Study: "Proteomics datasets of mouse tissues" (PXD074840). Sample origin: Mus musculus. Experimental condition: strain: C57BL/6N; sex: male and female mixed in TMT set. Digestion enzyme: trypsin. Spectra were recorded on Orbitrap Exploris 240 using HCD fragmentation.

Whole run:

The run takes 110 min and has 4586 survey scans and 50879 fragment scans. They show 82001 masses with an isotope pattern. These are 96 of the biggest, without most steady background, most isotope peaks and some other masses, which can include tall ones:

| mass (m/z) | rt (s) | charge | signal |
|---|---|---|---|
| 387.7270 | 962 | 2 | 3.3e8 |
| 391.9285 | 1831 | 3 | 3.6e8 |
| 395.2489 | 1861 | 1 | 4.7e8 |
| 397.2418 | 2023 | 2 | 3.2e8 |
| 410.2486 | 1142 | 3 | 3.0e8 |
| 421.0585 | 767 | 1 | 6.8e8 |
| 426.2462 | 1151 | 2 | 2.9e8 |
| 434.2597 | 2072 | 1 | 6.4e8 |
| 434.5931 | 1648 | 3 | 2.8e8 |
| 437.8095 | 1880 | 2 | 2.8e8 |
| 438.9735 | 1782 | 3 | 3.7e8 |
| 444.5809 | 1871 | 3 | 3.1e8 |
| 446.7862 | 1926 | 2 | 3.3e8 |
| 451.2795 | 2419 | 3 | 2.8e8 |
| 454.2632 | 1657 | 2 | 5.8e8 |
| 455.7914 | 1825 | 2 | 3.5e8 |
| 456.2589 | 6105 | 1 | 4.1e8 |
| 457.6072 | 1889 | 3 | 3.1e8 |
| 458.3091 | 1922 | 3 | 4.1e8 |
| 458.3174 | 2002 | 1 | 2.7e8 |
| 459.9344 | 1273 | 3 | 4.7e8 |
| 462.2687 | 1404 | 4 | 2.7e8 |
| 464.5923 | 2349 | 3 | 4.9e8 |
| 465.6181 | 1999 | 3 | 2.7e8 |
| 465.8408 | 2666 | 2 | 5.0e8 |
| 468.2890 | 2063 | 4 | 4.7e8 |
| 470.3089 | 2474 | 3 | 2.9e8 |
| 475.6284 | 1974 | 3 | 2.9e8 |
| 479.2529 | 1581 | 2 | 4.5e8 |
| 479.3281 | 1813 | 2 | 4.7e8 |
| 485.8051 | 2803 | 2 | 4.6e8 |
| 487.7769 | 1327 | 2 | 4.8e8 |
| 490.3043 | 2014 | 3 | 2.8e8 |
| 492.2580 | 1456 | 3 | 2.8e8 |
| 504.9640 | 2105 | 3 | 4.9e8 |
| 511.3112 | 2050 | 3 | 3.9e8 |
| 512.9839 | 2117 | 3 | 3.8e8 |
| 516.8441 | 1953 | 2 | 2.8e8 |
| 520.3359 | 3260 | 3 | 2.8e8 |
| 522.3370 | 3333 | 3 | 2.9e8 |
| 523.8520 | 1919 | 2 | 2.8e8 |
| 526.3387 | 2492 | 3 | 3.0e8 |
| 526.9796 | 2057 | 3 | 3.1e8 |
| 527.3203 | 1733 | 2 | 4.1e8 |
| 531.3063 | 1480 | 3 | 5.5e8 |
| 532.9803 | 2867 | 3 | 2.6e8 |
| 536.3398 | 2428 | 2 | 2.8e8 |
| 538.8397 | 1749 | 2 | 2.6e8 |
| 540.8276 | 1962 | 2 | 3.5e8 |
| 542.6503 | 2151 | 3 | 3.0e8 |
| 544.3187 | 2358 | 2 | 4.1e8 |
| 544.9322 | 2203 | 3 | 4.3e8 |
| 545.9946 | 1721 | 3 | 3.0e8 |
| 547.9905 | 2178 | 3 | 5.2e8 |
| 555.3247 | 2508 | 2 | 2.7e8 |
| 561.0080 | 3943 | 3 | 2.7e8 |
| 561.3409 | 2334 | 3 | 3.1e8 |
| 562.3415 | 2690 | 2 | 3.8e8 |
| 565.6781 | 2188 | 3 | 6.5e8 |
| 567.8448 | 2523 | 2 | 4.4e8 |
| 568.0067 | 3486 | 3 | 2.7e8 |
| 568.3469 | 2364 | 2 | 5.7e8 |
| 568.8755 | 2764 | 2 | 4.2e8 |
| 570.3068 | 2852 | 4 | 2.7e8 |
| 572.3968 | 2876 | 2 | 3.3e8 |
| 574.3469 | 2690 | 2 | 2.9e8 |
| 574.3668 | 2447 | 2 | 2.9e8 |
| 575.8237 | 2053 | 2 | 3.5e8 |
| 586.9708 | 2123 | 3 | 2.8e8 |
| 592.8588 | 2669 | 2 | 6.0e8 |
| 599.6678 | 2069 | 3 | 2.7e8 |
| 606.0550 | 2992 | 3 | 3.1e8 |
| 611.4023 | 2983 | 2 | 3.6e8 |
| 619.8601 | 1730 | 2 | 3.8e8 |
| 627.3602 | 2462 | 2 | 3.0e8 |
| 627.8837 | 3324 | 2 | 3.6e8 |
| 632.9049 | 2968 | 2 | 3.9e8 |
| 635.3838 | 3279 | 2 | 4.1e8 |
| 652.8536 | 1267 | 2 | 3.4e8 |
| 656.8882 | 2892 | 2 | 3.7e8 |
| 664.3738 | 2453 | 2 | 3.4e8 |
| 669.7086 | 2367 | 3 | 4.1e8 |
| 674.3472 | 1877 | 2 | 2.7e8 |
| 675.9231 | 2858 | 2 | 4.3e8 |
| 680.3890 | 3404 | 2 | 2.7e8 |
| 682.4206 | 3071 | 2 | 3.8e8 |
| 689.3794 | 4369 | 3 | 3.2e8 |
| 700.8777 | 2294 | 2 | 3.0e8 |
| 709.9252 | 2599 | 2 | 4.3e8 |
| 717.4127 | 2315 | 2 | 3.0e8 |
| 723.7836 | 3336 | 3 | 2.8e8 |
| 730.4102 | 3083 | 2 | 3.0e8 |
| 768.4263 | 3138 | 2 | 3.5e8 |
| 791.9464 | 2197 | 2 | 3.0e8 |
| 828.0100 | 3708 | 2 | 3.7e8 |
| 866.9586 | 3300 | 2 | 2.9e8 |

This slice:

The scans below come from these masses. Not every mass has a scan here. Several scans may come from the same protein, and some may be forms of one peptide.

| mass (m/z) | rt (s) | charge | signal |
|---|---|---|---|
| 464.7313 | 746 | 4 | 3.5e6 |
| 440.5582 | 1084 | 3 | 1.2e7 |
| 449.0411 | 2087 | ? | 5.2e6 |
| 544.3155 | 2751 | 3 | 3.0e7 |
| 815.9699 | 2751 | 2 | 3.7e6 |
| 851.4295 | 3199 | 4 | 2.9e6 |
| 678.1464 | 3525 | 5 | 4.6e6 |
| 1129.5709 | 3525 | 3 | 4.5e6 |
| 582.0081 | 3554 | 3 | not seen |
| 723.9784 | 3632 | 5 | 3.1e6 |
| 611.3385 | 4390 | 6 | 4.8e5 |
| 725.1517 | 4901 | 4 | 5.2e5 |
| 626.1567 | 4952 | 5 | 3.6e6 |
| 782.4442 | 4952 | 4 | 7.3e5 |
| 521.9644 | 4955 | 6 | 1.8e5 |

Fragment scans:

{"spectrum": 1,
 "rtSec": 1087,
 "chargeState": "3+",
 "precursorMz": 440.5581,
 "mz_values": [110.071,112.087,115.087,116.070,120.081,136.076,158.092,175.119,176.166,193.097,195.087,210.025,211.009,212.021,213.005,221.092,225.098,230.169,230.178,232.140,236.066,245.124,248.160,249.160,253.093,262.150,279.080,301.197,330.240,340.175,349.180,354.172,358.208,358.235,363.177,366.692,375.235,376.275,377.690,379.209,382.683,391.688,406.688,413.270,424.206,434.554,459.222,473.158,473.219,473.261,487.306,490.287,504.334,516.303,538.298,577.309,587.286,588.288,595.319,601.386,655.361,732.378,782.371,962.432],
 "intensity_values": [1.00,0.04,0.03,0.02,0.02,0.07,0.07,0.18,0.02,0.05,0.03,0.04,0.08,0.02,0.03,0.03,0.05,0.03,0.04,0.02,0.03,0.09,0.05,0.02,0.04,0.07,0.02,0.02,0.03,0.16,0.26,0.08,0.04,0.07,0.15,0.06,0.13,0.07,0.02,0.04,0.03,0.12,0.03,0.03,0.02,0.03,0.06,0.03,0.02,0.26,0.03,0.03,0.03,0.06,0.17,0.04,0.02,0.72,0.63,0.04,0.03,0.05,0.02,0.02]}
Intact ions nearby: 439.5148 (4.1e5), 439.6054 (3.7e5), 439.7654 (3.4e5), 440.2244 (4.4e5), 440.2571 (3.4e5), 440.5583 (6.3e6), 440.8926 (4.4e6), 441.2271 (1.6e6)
Candidate: [+229.1629]-QDDHGYISR
Posterior probability: 99%
From: Alpha-crystallin A chain (Cryaa, P24622)
Peak annotations: 110.071 Imm-H; 112.087 Imm-R-NH3; 136.076 Imm-Y; 158.092 y1-NH3; 175.119 y1; 193.097 int GY-CO; 195.087 int HG; 221.092 int GY; 225.098 int DH-CO; 230.169 intact tag; 245.124 y2-NH3; 253.093 int DH; 262.150 y2; 354.172 b4-H2O++; 358.208 y3-NH3; 363.177 b4++; 366.692 y6++; 375.235 y3; 382.683 b5-H2O++; 391.688 b5++; 424.206 y7++; 434.554 prec-H2O+++; 473.219 b6++; 538.298 y4; 577.309 y5-H2O; 588.288 b3; 595.319 y5; 732.378 y6; 962.432 y8

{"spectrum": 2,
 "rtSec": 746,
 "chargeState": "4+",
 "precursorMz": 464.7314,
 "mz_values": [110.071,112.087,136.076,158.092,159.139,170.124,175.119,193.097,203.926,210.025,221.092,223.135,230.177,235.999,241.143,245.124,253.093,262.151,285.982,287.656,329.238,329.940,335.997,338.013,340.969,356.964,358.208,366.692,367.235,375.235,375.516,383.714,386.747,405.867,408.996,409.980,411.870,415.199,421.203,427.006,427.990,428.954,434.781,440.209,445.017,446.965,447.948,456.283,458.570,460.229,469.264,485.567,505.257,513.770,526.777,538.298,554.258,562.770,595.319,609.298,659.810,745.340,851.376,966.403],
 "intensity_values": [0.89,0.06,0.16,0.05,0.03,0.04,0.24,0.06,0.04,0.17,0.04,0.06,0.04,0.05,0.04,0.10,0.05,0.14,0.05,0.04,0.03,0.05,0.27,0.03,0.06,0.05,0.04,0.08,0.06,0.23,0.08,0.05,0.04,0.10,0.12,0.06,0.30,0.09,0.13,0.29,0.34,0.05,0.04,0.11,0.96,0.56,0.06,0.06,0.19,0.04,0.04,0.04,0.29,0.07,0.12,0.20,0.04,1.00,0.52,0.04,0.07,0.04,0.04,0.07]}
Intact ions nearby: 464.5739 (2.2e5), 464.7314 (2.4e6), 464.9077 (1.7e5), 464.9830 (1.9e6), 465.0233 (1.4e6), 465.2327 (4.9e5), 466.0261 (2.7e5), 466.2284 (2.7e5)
Against scan 1, this peptide measures about 536.24 Da heavier. The peaks in common include that scan's y1, y2, y3, y4, y5 and y6++. Moved by the same mass, divided by the ion's charge: that scan's b5++ to 659.810 (b9++ here).
Candidate: [+229.1629]-HNERQDDHGYISR
Posterior probability: 99%
From: Alpha-crystallin A chain (Cryaa, P24622)
Peak annotations: 110.071 Imm-H; 112.087 Imm-R-NH3; 136.076 Imm-Y; 158.092 y1-NH3; 175.119 y1; 193.097 int GY-CO; 221.092 int GY; 241.143 b2++; 245.124 y2-NH3; 253.093 int DH; 262.151 y2; 358.208 y3-NH3; 366.692 y6++; 367.235 b1; 375.235 y3; 375.516 b7+++; 383.714 b4++; 415.199 y7-H2O++; 421.203 b8+++; 440.209 b9+++; 460.229 prec-H2O++++; 505.257 b6++; 538.298 y4; 554.258 b7-NH3++; 562.770 b7++; 595.319 y5; 659.810 b9++; 745.340 y12++

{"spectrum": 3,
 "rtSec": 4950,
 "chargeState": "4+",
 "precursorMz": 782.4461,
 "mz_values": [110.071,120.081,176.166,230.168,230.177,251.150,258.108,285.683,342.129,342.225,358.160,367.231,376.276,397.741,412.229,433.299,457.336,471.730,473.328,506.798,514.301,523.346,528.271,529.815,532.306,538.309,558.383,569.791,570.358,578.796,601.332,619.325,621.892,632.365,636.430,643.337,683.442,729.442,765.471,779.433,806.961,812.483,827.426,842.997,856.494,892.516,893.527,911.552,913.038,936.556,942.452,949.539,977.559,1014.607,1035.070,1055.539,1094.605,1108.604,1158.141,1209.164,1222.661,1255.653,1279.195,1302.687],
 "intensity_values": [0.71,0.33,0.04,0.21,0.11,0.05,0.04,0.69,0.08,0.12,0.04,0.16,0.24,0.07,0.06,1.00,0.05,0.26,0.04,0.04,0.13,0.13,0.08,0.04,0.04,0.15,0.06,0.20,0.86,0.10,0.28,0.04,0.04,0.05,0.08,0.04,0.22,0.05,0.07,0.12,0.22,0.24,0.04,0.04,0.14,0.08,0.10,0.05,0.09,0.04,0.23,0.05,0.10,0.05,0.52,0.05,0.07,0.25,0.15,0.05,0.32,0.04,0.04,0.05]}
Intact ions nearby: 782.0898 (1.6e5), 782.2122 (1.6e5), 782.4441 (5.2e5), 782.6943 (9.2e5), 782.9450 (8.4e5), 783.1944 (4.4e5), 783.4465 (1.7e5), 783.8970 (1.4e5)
Candidate: [+229.1629]-HFSPEDLTVK[+229.1629]VLEDFVEIHGK[+229.1629]
Posterior probability: 90%
From: Alpha-crystallin A chain (Cryaa, P24622)
Peak annotations: 110.071 Imm-H; 120.081 Imm-F; 230.168 intact tag; 251.150 int IH; 285.683 y3++; 342.129 int PED; 342.225 y4++; 358.160 int EDL; 367.231 b1; 376.276 y1; 397.741 y5-H2O++; 433.299 y2; 457.336 int VK[+229.1629]; 471.730 b6++; 514.301 b2; 528.271 b7++; 529.815 y7++; 538.309 b10+++; 558.383 int TVK[+229.1629]; 569.791 b8-H2O++; 570.358 y3; 578.796 b8++; 601.332 b3; 619.325 b9-H2O++; 632.365 y18++++; 643.337 y9-NH3++; 683.442 y4; 806.961 b10++; 812.483 y5; 827.426 b5; 856.494 b11++; 911.552 y6; 913.038 b12++; 936.556 y12++; 942.452 b6; 977.559 b13++; 1035.070 b14++; 1055.539 b7; 1108.604 b15++; 1158.141 b16++; 1222.661 b17++; 1255.653 b9; 1279.195 b18++; 1302.687 y9

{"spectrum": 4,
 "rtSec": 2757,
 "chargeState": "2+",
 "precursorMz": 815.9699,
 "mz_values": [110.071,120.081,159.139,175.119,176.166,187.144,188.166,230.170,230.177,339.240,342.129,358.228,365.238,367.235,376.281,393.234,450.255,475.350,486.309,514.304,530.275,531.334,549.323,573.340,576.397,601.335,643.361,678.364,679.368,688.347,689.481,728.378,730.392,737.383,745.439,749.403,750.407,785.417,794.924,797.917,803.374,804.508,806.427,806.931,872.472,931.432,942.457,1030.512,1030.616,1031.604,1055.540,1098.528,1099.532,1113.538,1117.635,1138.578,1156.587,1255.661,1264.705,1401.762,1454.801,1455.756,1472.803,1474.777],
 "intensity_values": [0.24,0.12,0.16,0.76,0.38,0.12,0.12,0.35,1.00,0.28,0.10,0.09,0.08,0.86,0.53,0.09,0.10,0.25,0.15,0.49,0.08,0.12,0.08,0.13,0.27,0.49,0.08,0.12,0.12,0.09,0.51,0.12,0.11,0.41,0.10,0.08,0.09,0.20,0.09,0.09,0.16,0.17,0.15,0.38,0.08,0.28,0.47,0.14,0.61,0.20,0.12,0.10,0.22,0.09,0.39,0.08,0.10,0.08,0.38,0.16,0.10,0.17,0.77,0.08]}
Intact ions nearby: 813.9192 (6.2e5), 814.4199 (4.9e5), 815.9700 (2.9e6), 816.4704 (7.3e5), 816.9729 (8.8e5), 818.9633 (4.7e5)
Against scan 3, the neutral mass is about 1495.83 Da lighter. The peaks in common include that scan's b1, b2, b3, b6, b7, b9 and y1.
Candidate: [+229.1629]-HFSPEDLTVK[+229.1629]
Posterior probability: 90%
From: Alpha-crystallin A chain (Cryaa, P24622)
Peak annotations: 110.071 Imm-H; 120.081 Imm-F; 230.170 intact tag; 339.240 a1; 342.129 int PED; 367.235 b1; 376.281 y1; 475.350 y2; 486.309 a2; 514.304 b2; 573.340 a3; 576.397 y3; 601.335 b3; 689.481 y4; 804.508 y5; 942.457 b6; 1030.616 y7; 1055.540 b7; 1117.635 y8; 1138.578 b8-H2O; 1156.587 b8; 1255.661 b9; 1264.705 y9

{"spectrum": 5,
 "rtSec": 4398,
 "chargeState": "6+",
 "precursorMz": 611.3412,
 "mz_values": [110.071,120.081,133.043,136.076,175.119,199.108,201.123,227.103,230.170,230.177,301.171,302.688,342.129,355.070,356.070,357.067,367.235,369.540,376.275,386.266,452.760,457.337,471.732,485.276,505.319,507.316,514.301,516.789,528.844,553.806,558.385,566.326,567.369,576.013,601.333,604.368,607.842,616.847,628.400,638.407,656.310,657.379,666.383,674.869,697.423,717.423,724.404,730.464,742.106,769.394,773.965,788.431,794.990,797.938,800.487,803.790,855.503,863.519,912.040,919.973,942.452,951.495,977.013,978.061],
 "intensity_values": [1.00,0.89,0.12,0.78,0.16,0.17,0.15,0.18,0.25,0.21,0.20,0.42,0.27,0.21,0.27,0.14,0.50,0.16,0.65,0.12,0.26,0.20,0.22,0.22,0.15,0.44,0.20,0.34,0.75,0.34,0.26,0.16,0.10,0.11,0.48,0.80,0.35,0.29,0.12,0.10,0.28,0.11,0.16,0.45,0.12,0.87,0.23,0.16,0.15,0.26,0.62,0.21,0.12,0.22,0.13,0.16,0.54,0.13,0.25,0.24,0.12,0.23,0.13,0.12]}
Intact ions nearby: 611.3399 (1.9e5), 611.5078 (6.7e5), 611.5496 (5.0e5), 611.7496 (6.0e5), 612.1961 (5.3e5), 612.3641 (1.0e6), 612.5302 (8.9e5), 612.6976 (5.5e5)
Relative to scan 3, the neutral mass is about 536.25 Da heavier. Recurring here: scan 3's b1, b2, b3, b6 and b6++. Shifted by that mass, divided by the ion's charge: scan 3's y3++ to 553.806 (y7++ here), y7++ to 797.938 (y11++ here).
Candidate: [+229.1629]-HFSPEDLTVK[+229.1629]VLEDFVEIHGK[+229.1629]HNER
Posterior probability: 90%
From: Alpha-crystallin A chain (Cryaa, P24622)
Peak annotations: 110.071 Imm-H; 120.081 Imm-F; 175.119 y1; 230.170 intact tag; 301.171 b3++; 342.129 int PED; 367.235 b1; 369.540 y7+++; 471.732 b6++; 485.276 y6++; 514.301 b2; 553.806 y7++; 558.385 int TVK[+229.1629]; 601.333 b3; 674.869 y9++; 724.404 y10++; 797.938 y11++; 919.973 y13++; 942.452 b6

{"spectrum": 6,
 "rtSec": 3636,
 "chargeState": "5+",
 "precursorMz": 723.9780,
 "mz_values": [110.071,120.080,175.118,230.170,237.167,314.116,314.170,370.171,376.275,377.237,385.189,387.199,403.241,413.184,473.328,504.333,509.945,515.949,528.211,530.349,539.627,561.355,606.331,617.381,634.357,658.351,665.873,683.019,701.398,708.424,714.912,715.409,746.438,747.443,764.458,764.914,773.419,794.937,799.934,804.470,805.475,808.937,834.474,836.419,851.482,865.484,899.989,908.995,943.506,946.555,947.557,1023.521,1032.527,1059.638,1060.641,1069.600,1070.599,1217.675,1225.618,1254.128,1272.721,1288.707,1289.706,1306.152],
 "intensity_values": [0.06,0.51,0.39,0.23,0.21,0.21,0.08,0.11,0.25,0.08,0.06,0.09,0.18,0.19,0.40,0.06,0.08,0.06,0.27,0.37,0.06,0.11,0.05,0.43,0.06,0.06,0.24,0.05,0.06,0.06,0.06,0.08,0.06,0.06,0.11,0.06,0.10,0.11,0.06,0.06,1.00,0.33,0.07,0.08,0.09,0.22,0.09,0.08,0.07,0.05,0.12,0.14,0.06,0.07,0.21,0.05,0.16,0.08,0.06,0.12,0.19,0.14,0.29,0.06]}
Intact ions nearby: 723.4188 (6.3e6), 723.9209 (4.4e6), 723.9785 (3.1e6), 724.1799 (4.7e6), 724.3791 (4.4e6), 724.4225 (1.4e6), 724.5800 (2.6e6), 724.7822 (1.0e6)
Candidate: [+229.1629]-RYRLPSNVDQSALSC[+57.0215]SLSADGMLTFSGPK[+229.1629]
Posterior probability: 90%
From: Alpha-crystallin A chain (Cryaa, P24622)
Peak annotations: 120.080 Imm-F; 230.170 intact tag; 237.167 y2++; 376.275 y1; 473.328 y2; 515.949 b11+++; 530.349 y3; 539.627 b12+++; 606.331 b14+++; 617.381 y4; 665.873 b9++; 746.438 y5-H2O; 773.419 b11++; 799.934 b12-H2O++; 808.937 b12++; 836.419 b21+++; 899.989 b14-H2O++; 908.995 b14++; 1023.521 b16-H2O++; 1032.527 b16++; 1225.618 b20++; 1254.128 b21++
Likely co-fragmented peptide: [+229.1629]-FGQAISLLPDR (2+, m/z 723.42): 175.118 y1; 387.199 y3; 946.555 b7; 1059.638 b8; 1069.600 y10

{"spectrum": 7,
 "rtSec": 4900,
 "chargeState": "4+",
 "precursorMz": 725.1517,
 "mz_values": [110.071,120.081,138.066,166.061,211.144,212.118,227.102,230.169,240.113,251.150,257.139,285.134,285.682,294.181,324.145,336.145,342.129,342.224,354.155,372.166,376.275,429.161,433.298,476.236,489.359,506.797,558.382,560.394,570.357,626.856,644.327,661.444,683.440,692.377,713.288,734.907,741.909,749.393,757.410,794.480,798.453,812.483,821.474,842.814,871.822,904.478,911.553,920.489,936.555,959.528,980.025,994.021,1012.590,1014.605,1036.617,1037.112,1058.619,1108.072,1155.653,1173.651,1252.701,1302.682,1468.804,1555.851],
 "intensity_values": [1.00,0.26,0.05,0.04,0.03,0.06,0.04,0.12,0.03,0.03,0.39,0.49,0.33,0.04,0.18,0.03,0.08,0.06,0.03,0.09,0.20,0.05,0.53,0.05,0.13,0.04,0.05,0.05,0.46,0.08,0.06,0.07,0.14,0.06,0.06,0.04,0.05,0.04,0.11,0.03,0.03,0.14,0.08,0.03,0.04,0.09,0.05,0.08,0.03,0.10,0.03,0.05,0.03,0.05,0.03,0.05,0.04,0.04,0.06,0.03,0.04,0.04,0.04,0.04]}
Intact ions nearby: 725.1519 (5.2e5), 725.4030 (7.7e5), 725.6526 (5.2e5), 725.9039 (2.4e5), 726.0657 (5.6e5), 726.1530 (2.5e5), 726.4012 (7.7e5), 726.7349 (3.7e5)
Relative to scan 3, the neutral mass is about 229.18 Da lighter. Shared peaks include that scan's y3, y3++, y4, y4++, y5, y6, y9 and y12++. Shifted by that mass, divided by the ion's charge: scan 3's b6 to 713.288, b10++ to 692.377, b11++ to 741.909, b12++ to 798.453, b14++ to 920.489.
Candidate: HFSPEDLTVK[+229.1629]VLEDFVEIHGK[+229.1629]
Posterior probability: 99%
From: Alpha-crystallin A chain (Cryaa, P24622)
Peak annotations: 110.071 Imm-H; 120.081 Imm-F; 227.102 int PE; 230.169 intact tag; 251.150 int IH; 257.139 a2; 285.134 b2; 285.682 y3++; 342.129 int PED; 342.224 y4++; 354.155 b3-H2O; 372.166 b3; 376.275 y1; 429.161 int SPED; 433.298 y2; 558.382 int TVK[+229.1629]; 570.357 y3; 683.440 y4; 692.377 b10++; 713.288 b6; 741.909 b11++; 794.480 y5-H2O; 798.453 b12++; 812.483 y5; 842.814 y18+++; 871.822 y19+++; 911.553 y6; 920.489 b14++; 936.555 y12++; 994.021 b15++; 1036.617 y14++; 1037.112 y14++ isotope; 1058.619 y7; 1108.072 b17++; 1173.651 y8; 1302.682 y9

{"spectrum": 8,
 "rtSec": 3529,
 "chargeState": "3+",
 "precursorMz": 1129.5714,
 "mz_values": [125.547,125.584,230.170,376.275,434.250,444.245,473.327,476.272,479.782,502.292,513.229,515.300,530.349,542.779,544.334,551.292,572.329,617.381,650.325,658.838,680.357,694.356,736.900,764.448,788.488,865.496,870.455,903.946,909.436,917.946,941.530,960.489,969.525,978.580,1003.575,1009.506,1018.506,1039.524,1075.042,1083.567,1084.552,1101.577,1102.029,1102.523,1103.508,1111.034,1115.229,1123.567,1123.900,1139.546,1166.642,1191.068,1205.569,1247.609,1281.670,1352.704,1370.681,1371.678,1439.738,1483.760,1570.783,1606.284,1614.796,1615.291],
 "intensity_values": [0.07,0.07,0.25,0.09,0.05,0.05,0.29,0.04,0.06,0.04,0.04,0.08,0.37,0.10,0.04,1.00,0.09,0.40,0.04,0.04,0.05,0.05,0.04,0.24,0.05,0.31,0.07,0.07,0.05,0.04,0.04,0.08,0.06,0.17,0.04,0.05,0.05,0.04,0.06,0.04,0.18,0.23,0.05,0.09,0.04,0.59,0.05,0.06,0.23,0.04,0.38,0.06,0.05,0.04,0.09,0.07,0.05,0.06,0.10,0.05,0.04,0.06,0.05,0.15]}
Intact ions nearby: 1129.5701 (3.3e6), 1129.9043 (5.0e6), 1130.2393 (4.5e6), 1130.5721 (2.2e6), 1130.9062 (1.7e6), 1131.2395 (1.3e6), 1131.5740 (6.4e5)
Against scan 6, the neutral mass is about 229.16 Da lighter. Shared peaks include scan 6's y1, y2, y3 and y4. Shifted by that mass, divided by the ion's charge: scan 6's b9++ to 551.292, b11++ to 658.838, b12++ to 694.356, b16++ to 917.946, b20++ to 1111.034.
Candidate: RYRLPSNVDQSALSC[+57.0215]SLSADGMLTFSGPK[+229.1629]
Posterior probability: 99%
From: Alpha-crystallin A chain (Cryaa, P24622)
Peak annotations: 230.170 intact tag; 376.275 y1; 444.245 b7++; 473.327 y2; 476.272 b3; 513.229 int PSNVD; 530.349 y3; 542.779 b9-NH3++; 551.292 b9++; 572.329 b4-NH3; 617.381 y4; 650.325 b11-NH3++; 658.838 b11++; 694.356 b12++; 764.448 y5; 865.496 y6; 870.455 b7-NH3; 909.436 b16-NH3++; 917.946 b16++; 969.525 b8-NH3; 978.580 y7; 1083.567 b9-H2O; 1084.552 b9-NH3; 1101.577 b9; 1102.029 b20-H2O++; 1102.523 b20-NH3++; 1111.034 b20++; 1123.567 prec-H2O+++; 1123.900 prec-NH3+++; 1139.546 b21++; 1166.642 y9; 1281.670 y10; 1352.704 y11; 1370.681 b12-NH3; 1371.678 b12-NH3 isotope; 1439.738 y12; 1483.760 b13-NH3; 1570.783 b14-NH3

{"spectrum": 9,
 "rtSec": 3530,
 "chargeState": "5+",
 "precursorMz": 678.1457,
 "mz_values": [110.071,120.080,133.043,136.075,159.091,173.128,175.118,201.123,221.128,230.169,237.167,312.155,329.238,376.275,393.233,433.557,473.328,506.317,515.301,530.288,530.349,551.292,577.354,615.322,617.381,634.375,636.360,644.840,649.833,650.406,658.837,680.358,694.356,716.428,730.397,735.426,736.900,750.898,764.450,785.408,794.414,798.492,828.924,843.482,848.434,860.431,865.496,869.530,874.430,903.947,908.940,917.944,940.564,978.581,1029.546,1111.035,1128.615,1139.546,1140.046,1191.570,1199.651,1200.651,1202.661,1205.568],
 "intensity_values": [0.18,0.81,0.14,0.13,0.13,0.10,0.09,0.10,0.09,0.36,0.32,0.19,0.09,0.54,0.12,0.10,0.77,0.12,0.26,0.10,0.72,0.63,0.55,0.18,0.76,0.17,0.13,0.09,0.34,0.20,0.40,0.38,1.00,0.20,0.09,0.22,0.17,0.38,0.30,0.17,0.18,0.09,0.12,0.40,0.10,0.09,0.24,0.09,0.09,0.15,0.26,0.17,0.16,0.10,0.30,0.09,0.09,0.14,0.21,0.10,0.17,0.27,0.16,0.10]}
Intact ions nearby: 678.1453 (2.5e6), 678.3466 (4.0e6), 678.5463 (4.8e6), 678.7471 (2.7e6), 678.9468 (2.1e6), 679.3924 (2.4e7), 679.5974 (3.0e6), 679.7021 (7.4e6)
The same neutral mass as scan 8, at another charge and at about the same time. The peaks in common include that scan's b21++, y1, y2, y3, y4, y5, y6 and y7.
Candidate: RYRLPSNVDQSALSC[+57.0215]SLSADGMLTFSGPK[+229.1629]
Posterior probability: 99%
From: Alpha-crystallin A chain (Cryaa, P24622)
Peak annotations: 120.080 Imm-F; 133.043 Imm-C(cam); 136.075 Imm-Y; 173.128 int LS-CO; 201.123 int LS; 230.169 intact tag; 237.167 y2++; 376.275 y1; 473.328 y2; 530.349 y3; 551.292 b9++; 615.322 b10++; 617.381 y4; 649.833 b11-H2O++; 658.837 b11++; 694.356 b12++; 750.898 b13++; 764.450 y5; 785.408 b14-H2O++; 794.414 b14++; 865.496 y6; 874.430 b15++; 908.940 b16-H2O++; 917.944 b16++; 978.581 y7; 1111.035 b20++; 1139.546 b21++; 1140.046 b21++ isotope

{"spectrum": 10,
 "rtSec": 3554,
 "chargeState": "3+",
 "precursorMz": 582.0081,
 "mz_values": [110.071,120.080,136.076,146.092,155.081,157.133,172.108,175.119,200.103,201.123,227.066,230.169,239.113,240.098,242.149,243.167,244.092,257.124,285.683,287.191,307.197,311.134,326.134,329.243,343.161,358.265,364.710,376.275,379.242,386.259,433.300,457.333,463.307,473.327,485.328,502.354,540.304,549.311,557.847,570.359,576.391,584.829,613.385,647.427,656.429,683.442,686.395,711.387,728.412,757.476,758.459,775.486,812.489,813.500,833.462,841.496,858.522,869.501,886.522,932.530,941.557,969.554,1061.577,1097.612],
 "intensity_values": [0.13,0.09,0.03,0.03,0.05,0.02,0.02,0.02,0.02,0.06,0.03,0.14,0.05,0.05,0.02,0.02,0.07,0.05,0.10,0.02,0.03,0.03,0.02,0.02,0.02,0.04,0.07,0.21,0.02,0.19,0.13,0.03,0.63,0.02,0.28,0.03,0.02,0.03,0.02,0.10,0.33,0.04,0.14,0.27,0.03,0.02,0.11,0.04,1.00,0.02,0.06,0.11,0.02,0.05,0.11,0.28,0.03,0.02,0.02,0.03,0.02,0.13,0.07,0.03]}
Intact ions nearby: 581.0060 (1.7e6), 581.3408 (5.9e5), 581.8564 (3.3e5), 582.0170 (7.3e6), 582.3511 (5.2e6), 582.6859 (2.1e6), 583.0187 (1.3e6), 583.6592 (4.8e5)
Compared with scan 7, the neutral mass is about 1153.58 Da lighter. The peaks in common include that scan's y1, y2, y3, y3++, y4 and y5.
Candidate: [+229.1629]-VLEDFVEIHGK[+229.1629]
Posterior probability: 99%
From: Alpha-crystallin A chain (Cryaa, P24622)
Peak annotations: 110.071 Imm-H; 120.080 Imm-F; 230.169 intact tag; 285.683 y3++; 329.243 b1; 358.265 y1-H2O; 376.275 y1; 433.300 y2; 570.359 y3; 683.442 y4; 686.395 b4; 812.489 y5; 833.462 b5; 932.530 b6; 1061.577 b7
Likely co-fragmented peptide: [+229.1629]-GVVQDLQQAISK[+229.1629] (3+, m/z 582.02): 386.259 b2; 463.307 y2; 485.328 b3; 576.391 y3; 647.427 y4; 728.412 b5; 775.486 y5; 841.496 b6

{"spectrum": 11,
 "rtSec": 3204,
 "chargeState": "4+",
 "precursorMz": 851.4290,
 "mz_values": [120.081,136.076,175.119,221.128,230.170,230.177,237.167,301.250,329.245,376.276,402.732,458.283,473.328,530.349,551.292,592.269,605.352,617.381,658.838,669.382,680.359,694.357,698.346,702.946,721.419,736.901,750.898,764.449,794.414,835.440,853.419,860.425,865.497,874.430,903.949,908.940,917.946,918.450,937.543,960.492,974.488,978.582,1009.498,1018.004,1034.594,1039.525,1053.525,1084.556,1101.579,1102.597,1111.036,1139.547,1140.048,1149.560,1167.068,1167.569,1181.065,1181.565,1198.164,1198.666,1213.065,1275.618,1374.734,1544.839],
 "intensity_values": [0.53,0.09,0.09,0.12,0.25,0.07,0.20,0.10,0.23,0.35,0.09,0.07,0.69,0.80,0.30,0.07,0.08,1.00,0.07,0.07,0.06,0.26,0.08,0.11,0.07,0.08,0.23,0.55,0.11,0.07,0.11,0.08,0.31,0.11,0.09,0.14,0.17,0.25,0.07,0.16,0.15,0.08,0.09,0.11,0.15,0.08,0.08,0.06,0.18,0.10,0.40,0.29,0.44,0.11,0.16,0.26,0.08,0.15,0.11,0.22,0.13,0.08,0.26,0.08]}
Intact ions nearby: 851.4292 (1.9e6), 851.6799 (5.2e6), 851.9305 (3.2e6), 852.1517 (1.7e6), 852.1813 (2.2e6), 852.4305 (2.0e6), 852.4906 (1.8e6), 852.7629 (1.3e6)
Compared with scan 8, the neutral mass is about 15.99 Da heavier. Shared peaks include that scan's b21++, y1, y2, y3, y4, y5, y6 and y7.
Candidate: RYRLPSNVDQSALSC[+57.0215]SLSADGM[+15.9949]LTFSGPK[+229.1629]
Posterior probability: 99%
From: Alpha-crystallin A chain (Cryaa, P24622)
Peak annotations: 120.081 Imm-F; 136.076 Imm-Y; 230.170 intact tag; 237.167 y2++; 376.276 y1; 473.328 y2; 530.349 y3; 551.292 b9++; 617.381 y4; 658.838 b11++; 669.382 b5-NH3; 694.357 b12++; 750.898 b13++; 764.449 y5; 794.414 b14++; 865.497 y6; 874.430 b15++; 908.940 b16-H2O++; 917.946 b16++; 918.450 b16++ isotope; 974.488 b17++; 978.582 y7; 1009.498 b18-NH3++; 1018.004 b18++; 1053.525 b19++; 1084.556 b9-NH3; 1101.579 b9; 1111.036 b20++; 1139.547 b21++; 1140.048 b21++ isotope; 1213.065 b22++

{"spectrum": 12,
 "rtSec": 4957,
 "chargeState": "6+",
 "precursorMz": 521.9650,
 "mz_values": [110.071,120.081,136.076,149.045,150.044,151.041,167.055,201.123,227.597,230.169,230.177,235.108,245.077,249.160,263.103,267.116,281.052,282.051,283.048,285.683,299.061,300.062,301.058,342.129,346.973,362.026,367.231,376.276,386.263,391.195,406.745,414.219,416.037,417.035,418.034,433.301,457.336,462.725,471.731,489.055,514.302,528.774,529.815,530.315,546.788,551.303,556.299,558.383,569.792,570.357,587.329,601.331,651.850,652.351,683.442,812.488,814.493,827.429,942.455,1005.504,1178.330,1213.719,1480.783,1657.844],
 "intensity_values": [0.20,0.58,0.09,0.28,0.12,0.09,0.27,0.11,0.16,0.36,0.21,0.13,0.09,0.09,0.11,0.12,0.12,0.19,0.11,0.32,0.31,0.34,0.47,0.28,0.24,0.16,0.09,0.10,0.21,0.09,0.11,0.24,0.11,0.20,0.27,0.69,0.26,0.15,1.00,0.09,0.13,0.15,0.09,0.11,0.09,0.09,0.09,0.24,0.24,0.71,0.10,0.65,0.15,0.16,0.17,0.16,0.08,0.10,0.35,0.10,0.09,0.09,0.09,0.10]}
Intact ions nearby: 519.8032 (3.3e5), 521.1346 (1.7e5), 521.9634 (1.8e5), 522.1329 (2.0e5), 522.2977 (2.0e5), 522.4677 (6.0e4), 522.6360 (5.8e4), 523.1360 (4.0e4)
The same neutral mass as scan 3, at another charge and at about the same time. Recurring here: that scan's b6++, y1, y2, y3, y3++, y4, y5 and y7++.
Candidate: [+229.1629]-HFSPEDLTVK[+229.1629]VLEDFVEIHGK[+229.1629]
Posterior probability: 99%
From: Alpha-crystallin A chain (Cryaa, P24622)
Peak annotations: 110.071 Imm-H; 120.081 Imm-F; 201.123 int TV; 230.169 intact tag; 235.108 int FS; 245.077 int ED; 263.103 int DF; 285.683 y3++; 342.129 int PED; 367.231 b1; 376.276 y1; 406.745 y5++; 414.219 b5++; 433.301 y2; 457.336 int VK[+229.1629]; 462.725 b6-H2O++; 471.731 b6++; 514.302 b2; 529.815 y7++; 530.315 y7++ isotope; 558.383 int TVK[+229.1629]; 569.792 b8-H2O++; 570.357 y3; 587.329 y8++; 601.331 b3; 651.850 y9++; 652.351 y9++ isotope; 683.442 y4; 812.488 y5; 827.429 b5; 942.455 b6

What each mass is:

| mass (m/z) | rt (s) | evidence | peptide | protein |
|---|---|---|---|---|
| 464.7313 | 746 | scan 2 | [+229.1629]-HNERQDDHGYISR | Cryaa |
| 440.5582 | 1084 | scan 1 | [+229.1629]-QDDHGYISR | Cryaa |
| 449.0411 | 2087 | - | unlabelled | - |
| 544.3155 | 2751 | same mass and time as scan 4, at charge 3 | [+229.1629]-HFSPEDLTVK[+229.1629] | Cryaa |
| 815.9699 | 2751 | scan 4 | [+229.1629]-HFSPEDLTVK[+229.1629] | Cryaa |
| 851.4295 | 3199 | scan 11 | RYRLPSNVDQSALSC[+57.0215]SLSADGM[+15.9949]LTFSGPK[+229.1629] | Cryaa |
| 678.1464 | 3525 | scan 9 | RYRLPSNVDQSALSC[+57.0215]SLSADGMLTFSGPK[+229.1629] | Cryaa |
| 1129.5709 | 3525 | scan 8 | RYRLPSNVDQSALSC[+57.0215]SLSADGMLTFSGPK[+229.1629] | Cryaa |
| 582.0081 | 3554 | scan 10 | [+229.1629]-VLEDFVEIHGK[+229.1629] | Cryaa |
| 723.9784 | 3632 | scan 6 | [+229.1629]-RYRLPSNVDQSALSC[+57.0215]SLSADGMLTFSGPK[+229.1629] | Cryaa |
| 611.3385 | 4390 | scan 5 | [+229.1629]-HFSPEDLTVK[+229.1629]VLEDFVEIHGK[+229.1629]HNER | Cryaa |
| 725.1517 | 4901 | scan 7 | HFSPEDLTVK[+229.1629]VLEDFVEIHGK[+229.1629] | Cryaa |
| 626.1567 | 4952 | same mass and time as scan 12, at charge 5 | [+229.1629]-HFSPEDLTVK[+229.1629]VLEDFVEIHGK[+229.1629] | Cryaa |
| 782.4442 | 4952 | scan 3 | [+229.1629]-HFSPEDLTVK[+229.1629]VLEDFVEIHGK[+229.1629] | Cryaa |
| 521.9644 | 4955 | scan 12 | [+229.1629]-HFSPEDLTVK[+229.1629]VLEDFVEIHGK[+229.1629] | Cryaa |

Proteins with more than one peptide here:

- Scans 1, 2, 3, 4, 5, 6, 7, 8, 9, 10, 11 and 12: 7 peptides of Alpha-crystallin A chain (Cryaa, P24622). These scans cover residues 102-135 and 140-168 of its 196 residues.